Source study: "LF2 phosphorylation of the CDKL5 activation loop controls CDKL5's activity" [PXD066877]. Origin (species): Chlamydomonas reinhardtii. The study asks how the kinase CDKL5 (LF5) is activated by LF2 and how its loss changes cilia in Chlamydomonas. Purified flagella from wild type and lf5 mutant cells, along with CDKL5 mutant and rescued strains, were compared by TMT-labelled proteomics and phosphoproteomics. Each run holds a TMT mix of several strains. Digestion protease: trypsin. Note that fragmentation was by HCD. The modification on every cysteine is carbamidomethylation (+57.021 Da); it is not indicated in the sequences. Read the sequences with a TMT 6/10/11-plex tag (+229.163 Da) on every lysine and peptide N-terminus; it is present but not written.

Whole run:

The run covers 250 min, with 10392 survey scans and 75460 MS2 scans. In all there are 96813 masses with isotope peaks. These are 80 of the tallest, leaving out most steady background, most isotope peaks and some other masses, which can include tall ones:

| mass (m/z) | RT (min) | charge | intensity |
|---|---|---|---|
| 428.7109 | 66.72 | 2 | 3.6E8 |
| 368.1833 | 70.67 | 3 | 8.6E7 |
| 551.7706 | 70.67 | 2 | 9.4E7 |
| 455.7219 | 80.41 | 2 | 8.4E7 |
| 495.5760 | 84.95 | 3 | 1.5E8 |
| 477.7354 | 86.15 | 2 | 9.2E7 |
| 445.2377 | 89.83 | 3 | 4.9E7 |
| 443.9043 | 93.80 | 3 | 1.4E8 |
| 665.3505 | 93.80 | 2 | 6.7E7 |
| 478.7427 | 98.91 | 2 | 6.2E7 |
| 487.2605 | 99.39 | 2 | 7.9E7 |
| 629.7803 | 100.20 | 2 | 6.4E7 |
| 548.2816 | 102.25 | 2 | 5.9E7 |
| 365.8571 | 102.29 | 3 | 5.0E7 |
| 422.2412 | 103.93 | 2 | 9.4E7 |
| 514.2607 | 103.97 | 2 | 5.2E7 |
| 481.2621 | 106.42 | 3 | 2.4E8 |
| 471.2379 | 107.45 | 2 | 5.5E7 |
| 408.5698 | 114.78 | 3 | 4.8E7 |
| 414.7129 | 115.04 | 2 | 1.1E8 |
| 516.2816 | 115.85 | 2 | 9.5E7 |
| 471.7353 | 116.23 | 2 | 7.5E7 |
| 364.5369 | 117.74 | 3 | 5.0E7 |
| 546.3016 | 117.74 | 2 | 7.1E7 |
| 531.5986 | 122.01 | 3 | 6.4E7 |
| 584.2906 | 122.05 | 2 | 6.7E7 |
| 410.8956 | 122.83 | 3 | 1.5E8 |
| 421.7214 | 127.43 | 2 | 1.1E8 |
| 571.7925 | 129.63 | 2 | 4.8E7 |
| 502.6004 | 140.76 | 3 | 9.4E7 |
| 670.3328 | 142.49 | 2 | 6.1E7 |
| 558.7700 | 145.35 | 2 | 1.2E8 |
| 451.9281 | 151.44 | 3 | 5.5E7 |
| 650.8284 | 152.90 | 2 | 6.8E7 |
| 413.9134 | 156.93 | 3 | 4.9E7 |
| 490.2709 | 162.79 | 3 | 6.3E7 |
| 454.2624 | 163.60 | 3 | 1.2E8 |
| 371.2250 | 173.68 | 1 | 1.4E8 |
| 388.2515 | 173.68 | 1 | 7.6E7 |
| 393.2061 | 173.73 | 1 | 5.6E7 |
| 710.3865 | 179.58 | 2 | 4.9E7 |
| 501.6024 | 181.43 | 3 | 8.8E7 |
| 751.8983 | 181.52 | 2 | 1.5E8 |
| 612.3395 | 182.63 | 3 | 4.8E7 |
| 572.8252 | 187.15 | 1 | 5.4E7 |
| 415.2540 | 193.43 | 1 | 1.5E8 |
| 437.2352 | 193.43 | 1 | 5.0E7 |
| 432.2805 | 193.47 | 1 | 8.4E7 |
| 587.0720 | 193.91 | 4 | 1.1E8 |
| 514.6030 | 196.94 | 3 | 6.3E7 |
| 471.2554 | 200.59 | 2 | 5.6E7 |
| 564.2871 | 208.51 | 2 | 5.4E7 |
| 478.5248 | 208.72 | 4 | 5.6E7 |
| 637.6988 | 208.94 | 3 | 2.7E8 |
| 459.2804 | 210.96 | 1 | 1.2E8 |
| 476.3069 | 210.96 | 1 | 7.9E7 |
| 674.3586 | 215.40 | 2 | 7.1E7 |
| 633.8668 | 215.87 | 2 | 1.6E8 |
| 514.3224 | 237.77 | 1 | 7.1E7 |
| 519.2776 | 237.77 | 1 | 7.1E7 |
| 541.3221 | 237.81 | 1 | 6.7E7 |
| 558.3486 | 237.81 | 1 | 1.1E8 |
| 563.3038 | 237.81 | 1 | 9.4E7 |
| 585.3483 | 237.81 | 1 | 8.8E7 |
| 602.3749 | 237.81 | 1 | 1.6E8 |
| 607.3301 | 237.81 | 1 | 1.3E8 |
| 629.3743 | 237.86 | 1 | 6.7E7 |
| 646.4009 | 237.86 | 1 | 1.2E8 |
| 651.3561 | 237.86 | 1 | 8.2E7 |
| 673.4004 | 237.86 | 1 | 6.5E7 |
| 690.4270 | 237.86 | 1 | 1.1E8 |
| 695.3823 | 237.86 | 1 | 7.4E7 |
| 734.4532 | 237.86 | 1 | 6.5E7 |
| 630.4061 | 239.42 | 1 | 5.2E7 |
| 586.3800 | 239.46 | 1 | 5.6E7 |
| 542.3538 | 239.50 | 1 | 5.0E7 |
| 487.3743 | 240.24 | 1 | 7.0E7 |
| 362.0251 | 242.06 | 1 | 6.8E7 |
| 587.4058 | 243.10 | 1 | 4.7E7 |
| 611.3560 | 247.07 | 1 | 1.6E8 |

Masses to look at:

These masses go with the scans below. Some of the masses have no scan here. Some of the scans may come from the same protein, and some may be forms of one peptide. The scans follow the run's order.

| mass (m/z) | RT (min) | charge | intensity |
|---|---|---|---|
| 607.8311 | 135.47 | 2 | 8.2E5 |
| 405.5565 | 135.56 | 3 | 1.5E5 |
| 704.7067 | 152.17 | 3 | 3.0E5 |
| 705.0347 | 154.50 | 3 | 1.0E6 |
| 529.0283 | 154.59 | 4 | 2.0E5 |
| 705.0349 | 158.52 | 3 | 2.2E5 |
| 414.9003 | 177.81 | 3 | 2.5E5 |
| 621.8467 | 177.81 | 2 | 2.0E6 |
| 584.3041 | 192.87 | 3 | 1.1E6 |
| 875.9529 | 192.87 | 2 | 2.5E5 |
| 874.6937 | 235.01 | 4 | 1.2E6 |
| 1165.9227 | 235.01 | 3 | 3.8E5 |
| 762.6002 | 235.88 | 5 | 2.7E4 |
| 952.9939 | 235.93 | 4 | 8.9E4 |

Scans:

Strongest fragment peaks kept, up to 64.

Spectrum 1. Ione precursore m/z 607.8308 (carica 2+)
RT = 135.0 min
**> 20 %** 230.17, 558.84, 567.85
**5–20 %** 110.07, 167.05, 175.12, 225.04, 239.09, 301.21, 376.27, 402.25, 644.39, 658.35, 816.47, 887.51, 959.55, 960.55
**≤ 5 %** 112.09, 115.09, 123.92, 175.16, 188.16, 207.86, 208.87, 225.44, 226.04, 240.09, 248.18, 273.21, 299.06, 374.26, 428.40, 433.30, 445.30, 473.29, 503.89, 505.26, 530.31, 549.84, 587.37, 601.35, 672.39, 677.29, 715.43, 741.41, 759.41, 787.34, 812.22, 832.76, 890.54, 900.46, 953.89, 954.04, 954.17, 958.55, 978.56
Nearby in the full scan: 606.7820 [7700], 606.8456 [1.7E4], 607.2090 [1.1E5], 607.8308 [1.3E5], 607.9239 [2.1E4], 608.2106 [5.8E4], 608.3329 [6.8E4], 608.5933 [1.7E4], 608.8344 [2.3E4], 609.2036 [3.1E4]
Fragment annotation:
intact tag: 230.17
a1: 273.21
b1: 301.21
a2: 374.26
y1: 376.27
b2: 402.25
a3: 445.30
b3: 473.29
b4: 530.31
p-98^2+: 558.84
y4-98: 587.37
b5: 601.35
y5-98: 644.39
b6: 672.39
y6-98: 715.43
b7-98: 741.41
y7-98: 816.47
Best candidate: ATAGAAS(ph)K, probability 99%

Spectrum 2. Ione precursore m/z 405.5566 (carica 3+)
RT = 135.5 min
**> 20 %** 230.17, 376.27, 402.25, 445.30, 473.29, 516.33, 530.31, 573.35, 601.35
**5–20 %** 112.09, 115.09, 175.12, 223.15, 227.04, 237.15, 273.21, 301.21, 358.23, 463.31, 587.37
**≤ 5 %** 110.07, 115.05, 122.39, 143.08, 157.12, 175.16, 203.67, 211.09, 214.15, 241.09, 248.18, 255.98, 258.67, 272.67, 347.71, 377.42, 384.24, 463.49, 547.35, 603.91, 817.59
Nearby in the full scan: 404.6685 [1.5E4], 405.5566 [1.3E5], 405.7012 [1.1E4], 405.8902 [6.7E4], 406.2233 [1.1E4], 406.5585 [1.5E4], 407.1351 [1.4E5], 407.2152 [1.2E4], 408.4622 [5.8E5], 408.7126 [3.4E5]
Same neutral mass as scan 1, at another charge. The peaks in common include scan 1's b1, b2, b3, b4, b5 and y1.
Fragment annotation:
internal-AA-28: 115.09
internal-AA: 143.08
y2-98^2+: 223.15
intact tag: 230.17
y3-98^2+: 258.67
a1: 273.21
b1: 301.21
y1: 376.27
b2-18: 384.24
b2: 402.25
a3: 445.30
b3: 473.29
y3-98: 516.33
b4: 530.31
a5: 573.35
y4-98: 587.37
b5: 601.35
Best candidate: ATAGAAS(ph)K, probability 99%

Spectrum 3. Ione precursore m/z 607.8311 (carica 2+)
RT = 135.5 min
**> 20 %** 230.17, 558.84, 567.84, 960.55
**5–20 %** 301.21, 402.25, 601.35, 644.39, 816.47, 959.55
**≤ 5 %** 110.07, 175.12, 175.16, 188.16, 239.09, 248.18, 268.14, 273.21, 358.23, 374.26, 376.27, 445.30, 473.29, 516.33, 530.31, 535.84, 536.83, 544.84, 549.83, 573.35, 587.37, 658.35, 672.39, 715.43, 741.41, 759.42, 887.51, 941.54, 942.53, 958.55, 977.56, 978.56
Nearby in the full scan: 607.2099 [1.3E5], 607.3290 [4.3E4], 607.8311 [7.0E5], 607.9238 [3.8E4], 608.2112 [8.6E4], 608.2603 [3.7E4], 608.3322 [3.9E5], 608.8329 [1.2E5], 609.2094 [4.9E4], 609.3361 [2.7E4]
The same neutral mass as scan 2, at another charge and at about the same time. Shared peaks include scan 2's b1, b2, b3, b4, b5 and y1.
Fragment annotation:
intact tag: 230.17
a1: 273.21
b1: 301.21
a2: 374.26
y1: 376.27
b2: 402.25
a3: 445.30
b3: 473.29
y3-98: 516.33
b4: 530.31
p-98^2+: 558.84
a5: 573.35
y4-98: 587.37
b5: 601.35
y5-98: 644.39
b6: 672.39
y6-98: 715.43
b7-98: 741.41
y7-98: 816.47
Best candidate: ATAGAAS(ph)K, probability 99%

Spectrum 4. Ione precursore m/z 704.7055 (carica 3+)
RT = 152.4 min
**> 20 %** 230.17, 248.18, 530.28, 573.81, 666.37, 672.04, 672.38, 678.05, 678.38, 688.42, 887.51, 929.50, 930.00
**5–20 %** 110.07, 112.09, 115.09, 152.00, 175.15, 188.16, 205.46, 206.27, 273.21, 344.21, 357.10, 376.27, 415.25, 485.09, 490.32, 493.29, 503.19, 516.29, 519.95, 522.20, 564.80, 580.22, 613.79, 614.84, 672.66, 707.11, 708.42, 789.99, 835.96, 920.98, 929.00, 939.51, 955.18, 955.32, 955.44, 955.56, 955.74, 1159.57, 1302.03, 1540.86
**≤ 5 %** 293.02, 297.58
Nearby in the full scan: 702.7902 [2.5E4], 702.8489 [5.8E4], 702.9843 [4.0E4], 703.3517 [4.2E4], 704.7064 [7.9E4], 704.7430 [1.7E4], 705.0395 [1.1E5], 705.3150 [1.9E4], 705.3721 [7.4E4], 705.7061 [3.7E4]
Fragment annotation:
intact tag: 230.17
b1: 344.21
y1: 376.27
b2: 415.25
y2: 490.32
b3: 530.28
p-98^3+: 672.04
y4: 688.42
y10^2+: 708.42
y13-98^2+: 835.96
y7: 887.51
Best candidate: NADS(ph)GKNGAAPTNK, probability 90%

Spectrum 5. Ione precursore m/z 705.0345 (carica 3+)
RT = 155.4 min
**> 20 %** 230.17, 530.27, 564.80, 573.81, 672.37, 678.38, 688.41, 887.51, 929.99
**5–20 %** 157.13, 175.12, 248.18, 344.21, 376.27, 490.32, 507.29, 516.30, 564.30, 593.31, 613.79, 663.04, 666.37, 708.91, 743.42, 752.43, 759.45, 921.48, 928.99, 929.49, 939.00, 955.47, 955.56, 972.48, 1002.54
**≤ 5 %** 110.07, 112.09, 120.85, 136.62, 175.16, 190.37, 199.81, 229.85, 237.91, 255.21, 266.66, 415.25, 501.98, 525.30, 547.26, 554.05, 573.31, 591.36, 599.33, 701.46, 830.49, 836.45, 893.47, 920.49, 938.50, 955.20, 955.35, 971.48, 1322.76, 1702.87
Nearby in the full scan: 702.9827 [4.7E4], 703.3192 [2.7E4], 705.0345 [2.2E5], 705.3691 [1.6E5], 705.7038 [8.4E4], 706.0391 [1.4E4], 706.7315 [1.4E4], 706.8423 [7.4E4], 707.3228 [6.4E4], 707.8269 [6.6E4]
Compared with scan 4, this peptide measures about 0.99 Da heavier. The peaks in common include scan 4's b1, b2, b3, y1, y2, y4 and y7. Shifted by that mass, divided by the ion's charge: that scan's y10^2+ to 708.91.
Fragment annotation:
intact tag: 230.17
b1: 344.21
y1: 376.27
b2: 415.25
y2: 490.32
b6-98^2+: 507.29
b3: 530.27
b7-98^2+: 564.80
y3: 591.36
b8-98^2+: 593.31
b7^2+: 613.79
p-98^3+: 672.37
y4: 688.41
y10^2+: 708.91
y11-98^2+: 743.42
y5: 759.45
y6: 830.49
y13-98^2+: 836.45
y7: 887.51
y8: 1002.54
Best candidate: NADS(ph)GKN(deam)GAAPTNK, probability 90%

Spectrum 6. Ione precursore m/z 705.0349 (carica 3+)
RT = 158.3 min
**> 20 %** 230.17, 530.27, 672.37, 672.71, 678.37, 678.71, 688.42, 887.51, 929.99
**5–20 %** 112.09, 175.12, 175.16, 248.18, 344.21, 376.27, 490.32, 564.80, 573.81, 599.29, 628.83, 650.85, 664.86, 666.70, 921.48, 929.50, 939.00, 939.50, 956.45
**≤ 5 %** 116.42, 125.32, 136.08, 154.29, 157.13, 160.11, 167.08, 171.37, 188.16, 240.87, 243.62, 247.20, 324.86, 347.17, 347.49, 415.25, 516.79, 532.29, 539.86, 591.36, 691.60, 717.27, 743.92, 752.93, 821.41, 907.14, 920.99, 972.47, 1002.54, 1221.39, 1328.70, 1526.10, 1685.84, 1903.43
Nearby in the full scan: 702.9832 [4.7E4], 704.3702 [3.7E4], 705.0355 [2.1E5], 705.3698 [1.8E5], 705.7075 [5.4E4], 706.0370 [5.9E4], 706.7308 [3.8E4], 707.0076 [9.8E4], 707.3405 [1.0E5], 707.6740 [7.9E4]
Same precursor as scan 5, but 3 min later. The peaks in common include scan 5's b2, b3, y1, y2, y3, y4, y7 and y8.
Fragment annotation:
intact tag: 230.17
b1: 344.21
y1: 376.27
b2: 415.25
y2: 490.32
b3: 530.27
b7-98^2+: 564.80
y3: 591.36
b4-98: 599.29
b9-98^2+: 628.83
p-98^3+: 672.37
y4: 688.42
y7: 887.51
y8: 1002.54
Best candidate: NADS(ph)GKN(deam)GAAPTNK, probability 90%

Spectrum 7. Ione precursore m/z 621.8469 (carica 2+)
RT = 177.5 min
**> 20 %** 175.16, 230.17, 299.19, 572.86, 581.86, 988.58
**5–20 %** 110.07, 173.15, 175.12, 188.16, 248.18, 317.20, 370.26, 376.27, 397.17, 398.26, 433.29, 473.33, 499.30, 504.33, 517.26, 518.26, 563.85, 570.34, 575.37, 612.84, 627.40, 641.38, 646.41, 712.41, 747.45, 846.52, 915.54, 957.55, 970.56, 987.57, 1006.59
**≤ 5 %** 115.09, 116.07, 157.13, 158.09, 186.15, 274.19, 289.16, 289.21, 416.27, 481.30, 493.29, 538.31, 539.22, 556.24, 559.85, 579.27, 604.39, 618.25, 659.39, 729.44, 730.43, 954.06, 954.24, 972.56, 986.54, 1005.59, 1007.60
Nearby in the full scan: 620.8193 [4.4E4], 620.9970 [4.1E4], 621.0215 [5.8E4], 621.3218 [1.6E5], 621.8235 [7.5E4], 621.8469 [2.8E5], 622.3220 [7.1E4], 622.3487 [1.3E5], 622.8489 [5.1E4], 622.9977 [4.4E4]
Fragment annotation:
intact tag: 230.17
y1: 376.27
b1: 397.17
b2-98: 398.26
y2-17: 416.27
y2: 433.29
b3-98: 499.30
y3: 504.33
b4-98: 570.34
p-98^2+: 572.86
y4: 575.37
b3-18: 579.27
p-18^2+: 612.84
b5-98: 641.38
y5: 646.41
b6-98: 712.41
y6-18: 729.44
y6-17: 730.43
y6: 747.45
y7: 846.52
Best candidate: S(ph)VTAAAGK, probability 99%

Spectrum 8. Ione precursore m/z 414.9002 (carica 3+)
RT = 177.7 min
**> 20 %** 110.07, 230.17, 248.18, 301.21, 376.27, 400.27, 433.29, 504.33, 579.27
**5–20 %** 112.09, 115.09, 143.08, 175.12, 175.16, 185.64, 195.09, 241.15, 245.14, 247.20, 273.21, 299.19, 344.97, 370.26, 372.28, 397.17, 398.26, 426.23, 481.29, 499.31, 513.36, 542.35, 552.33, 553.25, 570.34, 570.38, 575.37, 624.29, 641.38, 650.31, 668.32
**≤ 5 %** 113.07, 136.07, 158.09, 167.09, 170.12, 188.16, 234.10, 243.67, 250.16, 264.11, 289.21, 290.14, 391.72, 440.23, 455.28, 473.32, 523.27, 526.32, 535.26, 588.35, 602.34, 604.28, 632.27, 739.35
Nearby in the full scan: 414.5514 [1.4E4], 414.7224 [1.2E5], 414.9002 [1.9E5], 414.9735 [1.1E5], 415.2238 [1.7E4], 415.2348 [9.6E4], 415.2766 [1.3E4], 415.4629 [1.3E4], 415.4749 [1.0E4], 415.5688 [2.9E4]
Same neutral mass as scan 7, at another charge and at about the same time. The peaks in common include scan 7's b1, y1, y2, y3 and y4.
Fragment annotation:
intact tag: 230.17
y1: 376.27
b1: 397.17
b2-98: 398.26
y2: 433.29
b3-98: 499.31
y3: 504.33
b4-98: 570.34
y4: 575.37
b3-18: 579.27
b5-98: 641.38
b4-18: 650.31
b4: 668.32
b5: 739.35
Best candidate: S(ph)VTAAAGK, probability 99%

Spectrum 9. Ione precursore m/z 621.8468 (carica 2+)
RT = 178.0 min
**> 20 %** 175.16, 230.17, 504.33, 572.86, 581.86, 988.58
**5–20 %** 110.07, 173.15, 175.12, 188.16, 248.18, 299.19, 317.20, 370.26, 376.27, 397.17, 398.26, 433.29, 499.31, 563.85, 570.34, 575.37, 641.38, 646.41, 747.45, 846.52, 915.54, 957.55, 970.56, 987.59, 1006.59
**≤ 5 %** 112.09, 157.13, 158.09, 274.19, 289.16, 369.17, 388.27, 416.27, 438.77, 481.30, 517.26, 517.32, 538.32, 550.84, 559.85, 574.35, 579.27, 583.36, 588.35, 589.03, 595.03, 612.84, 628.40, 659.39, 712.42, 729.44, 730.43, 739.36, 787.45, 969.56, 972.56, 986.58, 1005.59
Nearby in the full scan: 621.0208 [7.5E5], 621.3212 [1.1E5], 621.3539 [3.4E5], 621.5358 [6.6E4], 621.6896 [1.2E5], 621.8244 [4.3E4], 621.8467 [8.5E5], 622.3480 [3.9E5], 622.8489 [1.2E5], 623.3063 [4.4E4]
The same precursor as scan 7. Recurring here: scan 7's b1, y1, y2, y3, y4, y5, y6 and y7.
Fragment annotation:
intact tag: 230.17
a1: 369.17
y1: 376.27
b1: 397.17
b2-98: 398.26
y2-17: 416.27
y2: 433.29
b3-98: 499.31
y3: 504.33
b4-98: 570.34
p-98^2+: 572.86
y4: 575.37
b3-18: 579.27
p-18^2+: 612.84
b5-98: 641.38
y5: 646.41
b6-98: 712.42
y6-18: 729.44
y6-17: 730.43
b5: 739.36
y6: 747.45
y7: 846.52
Best candidate: S(ph)VTAAAGK, probability 99%

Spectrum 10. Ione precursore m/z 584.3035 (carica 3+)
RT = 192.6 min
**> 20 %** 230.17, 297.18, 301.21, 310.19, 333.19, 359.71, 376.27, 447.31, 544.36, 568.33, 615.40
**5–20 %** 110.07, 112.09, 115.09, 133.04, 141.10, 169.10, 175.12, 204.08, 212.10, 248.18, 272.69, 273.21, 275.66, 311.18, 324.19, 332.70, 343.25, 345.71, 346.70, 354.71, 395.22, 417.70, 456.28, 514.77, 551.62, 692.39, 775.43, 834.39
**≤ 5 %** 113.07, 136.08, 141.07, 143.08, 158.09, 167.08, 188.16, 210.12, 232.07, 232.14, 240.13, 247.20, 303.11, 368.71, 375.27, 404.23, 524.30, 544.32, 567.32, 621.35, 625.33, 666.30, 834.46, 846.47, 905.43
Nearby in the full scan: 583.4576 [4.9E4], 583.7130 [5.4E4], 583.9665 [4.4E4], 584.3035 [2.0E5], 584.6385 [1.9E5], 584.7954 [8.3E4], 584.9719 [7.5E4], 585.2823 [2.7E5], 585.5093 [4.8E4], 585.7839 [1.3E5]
Fragment annotation:
internal-AA-28: 115.09
immonium C(cam): 133.04
internal-PA-28: 141.10
internal-AA: 143.08
internal-PA: 169.10
internal-AC-28: 204.08
intact tag: 230.17
internal-AC: 232.07
internal-PAA: 240.13
y3^2+: 272.69
a1: 273.21
b1: 301.21
internal-AAC: 303.11
y1: 376.27
y2: 447.31
y3: 544.36
b4-98: 568.33
y4: 615.40
b4: 666.30
y5: 775.43
b6: 834.39
y6: 846.47
b7: 905.43
Best candidate: APTS(ph)PAAACAPAK, probability 80% or APT(ph)SPAAACAPAK, probability 20%
Too few site-determining ions to place the modification firmly.

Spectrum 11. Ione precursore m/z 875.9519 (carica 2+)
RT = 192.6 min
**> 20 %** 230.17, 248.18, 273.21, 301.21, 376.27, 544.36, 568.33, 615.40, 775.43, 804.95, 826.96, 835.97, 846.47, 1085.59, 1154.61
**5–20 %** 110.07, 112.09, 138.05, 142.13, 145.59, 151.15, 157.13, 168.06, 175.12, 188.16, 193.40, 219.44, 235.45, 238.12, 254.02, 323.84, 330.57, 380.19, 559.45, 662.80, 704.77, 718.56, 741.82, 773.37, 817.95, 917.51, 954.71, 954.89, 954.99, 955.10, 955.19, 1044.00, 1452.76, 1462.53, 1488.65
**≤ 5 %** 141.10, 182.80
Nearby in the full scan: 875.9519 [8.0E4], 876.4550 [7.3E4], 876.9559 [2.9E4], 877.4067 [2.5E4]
Fragment annotation:
intact tag: 230.17
a1: 273.21
b1: 301.21
y1: 376.27
y3: 544.36
b4-98: 568.33
y4: 615.40
y5: 775.43
p-98^2+: 826.96
y6: 846.47
y7: 917.51
y9: 1085.59
y10-98: 1154.61
Best candidate: APTS(ph)PAAACAPAK, probability 98%

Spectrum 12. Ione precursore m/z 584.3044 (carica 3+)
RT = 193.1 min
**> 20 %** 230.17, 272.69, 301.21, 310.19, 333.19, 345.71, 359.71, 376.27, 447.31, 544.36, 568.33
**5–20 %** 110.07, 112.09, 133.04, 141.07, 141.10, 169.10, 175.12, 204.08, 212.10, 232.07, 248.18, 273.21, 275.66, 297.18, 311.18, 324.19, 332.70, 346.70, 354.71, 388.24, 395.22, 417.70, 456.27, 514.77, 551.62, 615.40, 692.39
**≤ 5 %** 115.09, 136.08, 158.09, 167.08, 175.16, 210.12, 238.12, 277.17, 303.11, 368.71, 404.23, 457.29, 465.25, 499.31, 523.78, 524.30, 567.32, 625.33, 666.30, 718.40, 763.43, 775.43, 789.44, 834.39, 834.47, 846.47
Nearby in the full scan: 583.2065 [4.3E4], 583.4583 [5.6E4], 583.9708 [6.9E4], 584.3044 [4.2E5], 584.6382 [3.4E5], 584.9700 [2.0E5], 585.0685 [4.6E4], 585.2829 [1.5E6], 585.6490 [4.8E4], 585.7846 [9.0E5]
Same neutral mass as scan 11, in a different charge state and at about the same time. Shared peaks include scan 11's b1, y1, y3, y4, y5 and y6.
Fragment annotation:
immonium C(cam): 133.04
internal-PA-28: 141.10
internal-PA: 169.10
internal-AC-28: 204.08
intact tag: 230.17
internal-AC: 232.07
y3^2+: 272.69
a1: 273.21
b1: 301.21
internal-AAC: 303.11
y1: 376.27
y2: 447.31
b3: 499.31
y3: 544.36
b4-98: 568.33
y4: 615.40
b4: 666.30
y5: 775.43
b6: 834.39
y6: 846.47
Best candidate: APTS(ph)PAAACAPAK, probability 98%

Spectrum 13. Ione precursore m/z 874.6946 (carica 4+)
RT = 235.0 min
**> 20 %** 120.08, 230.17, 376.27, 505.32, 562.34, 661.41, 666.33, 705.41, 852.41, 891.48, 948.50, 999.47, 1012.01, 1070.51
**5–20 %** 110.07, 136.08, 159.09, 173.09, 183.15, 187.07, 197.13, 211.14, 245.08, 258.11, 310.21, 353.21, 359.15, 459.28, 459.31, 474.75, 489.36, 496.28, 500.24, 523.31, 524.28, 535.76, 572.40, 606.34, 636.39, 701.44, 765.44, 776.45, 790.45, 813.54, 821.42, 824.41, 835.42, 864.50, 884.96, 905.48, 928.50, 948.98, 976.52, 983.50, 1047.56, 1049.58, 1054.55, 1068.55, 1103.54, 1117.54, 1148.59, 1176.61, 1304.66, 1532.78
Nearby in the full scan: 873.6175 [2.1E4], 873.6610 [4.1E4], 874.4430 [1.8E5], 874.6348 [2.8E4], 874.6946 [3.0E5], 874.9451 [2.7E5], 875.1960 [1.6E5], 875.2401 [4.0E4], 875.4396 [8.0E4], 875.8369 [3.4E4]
Fragment annotation:
immonium H: 110.07
immonium F: 120.08
internal-TA: 173.09
internal-AD: 187.07
intact tag: 230.17
internal-DE: 245.08
internal-EGA: 258.11
internal-TAAD: 359.15
y1: 376.27
b3: 459.28
y2: 505.32
y8^2+: 524.28
y3: 562.34
b4: 606.34
y4: 661.41
b5: 705.41
b6: 776.45
y5: 790.45
b15^2+: 835.42
b16^2+: 884.96
b7: 891.48
y6: 905.48
b8: 948.50
b17^2+: 948.98
y7: 976.52
b18-98^2+: 983.50
b19-98^2+: 1012.01
b9: 1047.56
b20-98^2+: 1068.55
b20^2+: 1117.54
y9: 1148.59
b10: 1176.61
b12: 1304.66
b14: 1532.78
Best candidate: AASFVADGVEGAIDHVQS(ph)GIITAADEVGEK as its M+1 isotope, probability 99%

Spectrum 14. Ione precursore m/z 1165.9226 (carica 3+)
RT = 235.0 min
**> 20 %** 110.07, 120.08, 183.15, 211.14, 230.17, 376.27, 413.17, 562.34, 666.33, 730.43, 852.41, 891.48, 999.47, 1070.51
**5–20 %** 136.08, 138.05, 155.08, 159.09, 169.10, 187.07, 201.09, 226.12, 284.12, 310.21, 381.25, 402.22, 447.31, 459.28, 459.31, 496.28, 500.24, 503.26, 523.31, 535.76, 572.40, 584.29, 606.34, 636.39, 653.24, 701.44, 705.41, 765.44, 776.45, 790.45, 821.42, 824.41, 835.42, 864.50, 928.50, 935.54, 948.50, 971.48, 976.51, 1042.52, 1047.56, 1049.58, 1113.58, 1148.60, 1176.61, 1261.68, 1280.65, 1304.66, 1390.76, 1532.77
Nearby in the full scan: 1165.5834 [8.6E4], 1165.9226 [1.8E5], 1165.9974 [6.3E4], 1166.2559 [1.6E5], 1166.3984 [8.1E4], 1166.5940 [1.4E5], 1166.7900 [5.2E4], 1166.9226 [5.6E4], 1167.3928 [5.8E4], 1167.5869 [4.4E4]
Fragment annotation:
immonium H: 110.07
immonium F: 120.08
intact tag: 230.17
y1: 376.27
b3: 459.28
y3: 562.34
b4: 606.34
b5: 705.41
b6: 776.45
y5: 790.45
b15^2+: 835.42
b7: 891.48
b8: 948.50
y7: 976.51
b9: 1047.56
y9: 1148.60
b10: 1176.61
y10: 1261.68
b12: 1304.66
b14: 1532.77
Best candidate: AASFVADGVEGAIDHVQS(ph)GIITAADEVGEK as its M+1 isotope, probability 98%

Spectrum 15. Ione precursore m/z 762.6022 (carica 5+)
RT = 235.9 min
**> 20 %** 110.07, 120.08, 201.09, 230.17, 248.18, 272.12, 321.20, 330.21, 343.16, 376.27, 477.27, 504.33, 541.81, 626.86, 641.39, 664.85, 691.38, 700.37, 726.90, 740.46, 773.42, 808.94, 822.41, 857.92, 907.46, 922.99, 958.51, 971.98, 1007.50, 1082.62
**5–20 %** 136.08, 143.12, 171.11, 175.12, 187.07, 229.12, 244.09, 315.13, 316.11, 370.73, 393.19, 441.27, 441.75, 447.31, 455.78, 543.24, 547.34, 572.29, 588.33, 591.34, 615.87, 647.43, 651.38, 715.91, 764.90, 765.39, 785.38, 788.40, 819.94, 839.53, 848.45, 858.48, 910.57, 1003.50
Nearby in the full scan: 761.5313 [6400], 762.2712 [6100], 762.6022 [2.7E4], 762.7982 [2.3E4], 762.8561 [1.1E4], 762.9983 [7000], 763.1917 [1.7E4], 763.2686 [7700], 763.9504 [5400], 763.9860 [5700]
Fragment annotation:
immonium H: 110.07
immonium F: 120.08
internal-VA-28: 143.12
internal-VA: 171.11
internal-AD: 187.07
internal-AE: 201.09
internal-VE: 229.12
intact tag: 230.17
internal-GDA: 244.09
internal-VGD: 272.12
internal-GDAA: 315.13
internal-AED: 316.11
y4^2+: 321.20
internal-AVGD: 343.16
y5^2+: 370.73
y1: 376.27
b3-98: 441.27
y2: 447.31
y7^2+: 455.78
y3: 504.33
y9^2+: 541.81
b4-98: 588.33
y10^2+: 591.34
b8-98^2+: 615.87
y11^2+: 626.86
y4: 641.39
b9-98^2+: 651.38
b8^2+: 664.85
y12^2+: 691.38
b9^2+: 700.37
b10-98^2+: 715.91
y13^2+: 726.90
y5: 740.46
b10^2+: 764.90
b10^2+ isotope: 765.39
b11-98^2+: 773.42
b5: 785.38
b12-98^2+: 808.94
y15^2+: 819.94
b11^2+: 822.41
y6: 839.53
y16^2+: 848.45
b12^2+: 857.92
b13^2+: 907.46
y7: 910.57
b14-98^2+: 922.99
b15-98^2+: 958.51
b14^2+: 971.98
b15^2+: 1007.50
y9: 1082.62
Best candidate: AAS(ph)FVADKAEDAVEAVGDAAEAVGDAVVHGAK as its M+1 isotope, probability 90%

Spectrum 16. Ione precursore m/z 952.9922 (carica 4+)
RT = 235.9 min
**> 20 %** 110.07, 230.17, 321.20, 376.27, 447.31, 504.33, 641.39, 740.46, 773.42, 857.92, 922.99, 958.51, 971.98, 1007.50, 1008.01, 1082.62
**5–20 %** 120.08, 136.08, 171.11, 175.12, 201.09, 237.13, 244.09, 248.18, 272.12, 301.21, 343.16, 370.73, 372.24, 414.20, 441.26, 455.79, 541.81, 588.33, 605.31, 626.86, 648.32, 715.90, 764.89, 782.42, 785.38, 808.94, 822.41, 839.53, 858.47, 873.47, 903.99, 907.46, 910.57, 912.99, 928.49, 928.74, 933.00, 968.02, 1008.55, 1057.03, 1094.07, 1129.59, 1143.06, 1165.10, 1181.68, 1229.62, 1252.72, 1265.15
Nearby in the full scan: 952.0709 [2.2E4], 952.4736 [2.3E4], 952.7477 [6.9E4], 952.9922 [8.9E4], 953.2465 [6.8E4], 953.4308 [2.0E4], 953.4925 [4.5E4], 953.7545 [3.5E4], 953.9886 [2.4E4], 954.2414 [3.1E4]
Fragment annotation:
immonium H: 110.07
immonium F: 120.08
internal-VA: 171.11
internal-AE: 201.09
intact tag: 230.17
internal-VH: 237.13
internal-GDA: 244.09
internal-VGD: 272.12
b1: 301.21
y4^2+: 321.20
internal-AVGD: 343.16
y5^2+: 370.73
b2: 372.24
y1: 376.27
b3-98: 441.26
y2: 447.31
y7^2+: 455.79
y3: 504.33
y9^2+: 541.81
b4-98: 588.33
y11^2+: 626.86
y4: 641.39
b10-98^2+: 715.90
y5: 740.46
b10^2+: 764.89
b11-98^2+: 773.42
b5: 785.38
b12-98^2+: 808.94
b11^2+: 822.41
y6: 839.53
b12^2+: 857.92
b13-98^2+: 858.47
b7-98: 873.47
b13^2+: 907.46
y7: 910.57
b14-98^2+: 922.99
b15-98^2+: 958.51
b14^2+: 971.98
b15^2+: 1007.50
b16^2+: 1057.03
y9: 1082.62
b18-98^2+: 1094.07
b19-98^2+: 1129.59
b18^2+: 1143.06
b20-98^2+: 1165.10
y10: 1181.68
b21-98^2+: 1229.62
y11: 1252.72
b22-98^2+: 1265.15
Best candidate: AAS(ph)FVADKAEDAVEAVGDAAEAVGDAVVHGAK as its M+1 isotope, probability 99%

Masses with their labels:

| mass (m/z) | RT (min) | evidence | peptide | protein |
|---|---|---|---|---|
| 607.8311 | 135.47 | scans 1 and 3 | ATAGAAS(ph)K | Uncharacterized protein (A0A2K3CYS9) |
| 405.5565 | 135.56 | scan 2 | ATAGAAS(ph)K | Uncharacterized protein (A0A2K3CYS9) |
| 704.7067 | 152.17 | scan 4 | NADS(ph)GKNGAAPTNK | Uncharacterized protein (A0A2K3CYS9) |
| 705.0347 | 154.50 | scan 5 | NADS(ph)GKN(deam)GAAPTNK | Uncharacterized protein (A0A2K3CYS9) |
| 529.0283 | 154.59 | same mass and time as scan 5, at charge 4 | NADS(ph)GKN(deam)GAAPTNK | Uncharacterized protein (A0A2K3CYS9) |
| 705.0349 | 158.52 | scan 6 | NADS(ph)GKN(deam)GAAPTNK | Uncharacterized protein (A0A2K3CYS9) |
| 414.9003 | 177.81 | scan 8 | S(ph)VTAAAGK | Uncharacterized protein (A0A2K3CYS9) |
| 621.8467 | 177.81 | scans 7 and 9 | S(ph)VTAAAGK | Uncharacterized protein (A0A2K3CYS9) |
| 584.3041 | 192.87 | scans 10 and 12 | APTS(ph)PAAACAPAK | Uncharacterized protein (A0A2K3CYS9) |
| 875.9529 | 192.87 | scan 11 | APTS(ph)PAAACAPAK | Uncharacterized protein (A0A2K3CYS9) |
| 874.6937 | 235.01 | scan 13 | AASFVADGVEGAIDHVQS(ph)GIITAADEVGEK as its M+1 isotope | Uncharacterized protein (A0A2K3CYS9) |
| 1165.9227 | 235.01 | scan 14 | AASFVADGVEGAIDHVQS(ph)GIITAADEVGEK as its M+1 isotope | Uncharacterized protein (A0A2K3CYS9) |
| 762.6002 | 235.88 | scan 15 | AAS(ph)FVADKAEDAVEAVGDAAEAVGDAVVHGAK as its M+1 isotope | Uncharacterized protein (A0A2K3CYS9) |
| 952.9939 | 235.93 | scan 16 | AAS(ph)FVADKAEDAVEAVGDAAEAVGDAVVHGAK as its M+1 isotope | Uncharacterized protein (A0A2K3CYS9) |

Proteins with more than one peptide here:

- Scans 1, 2, 3, 4, 5, 6, 7, 8, 9, 10, 11, 12, 13, 14, 15 and 16: 6 peptides of Uncharacterized protein (CHLRE_14g632350v5, A0A2K3CYS9). These scans cover residues 18-30, 34-47, 198-237 and 289-326 of its 394 residues.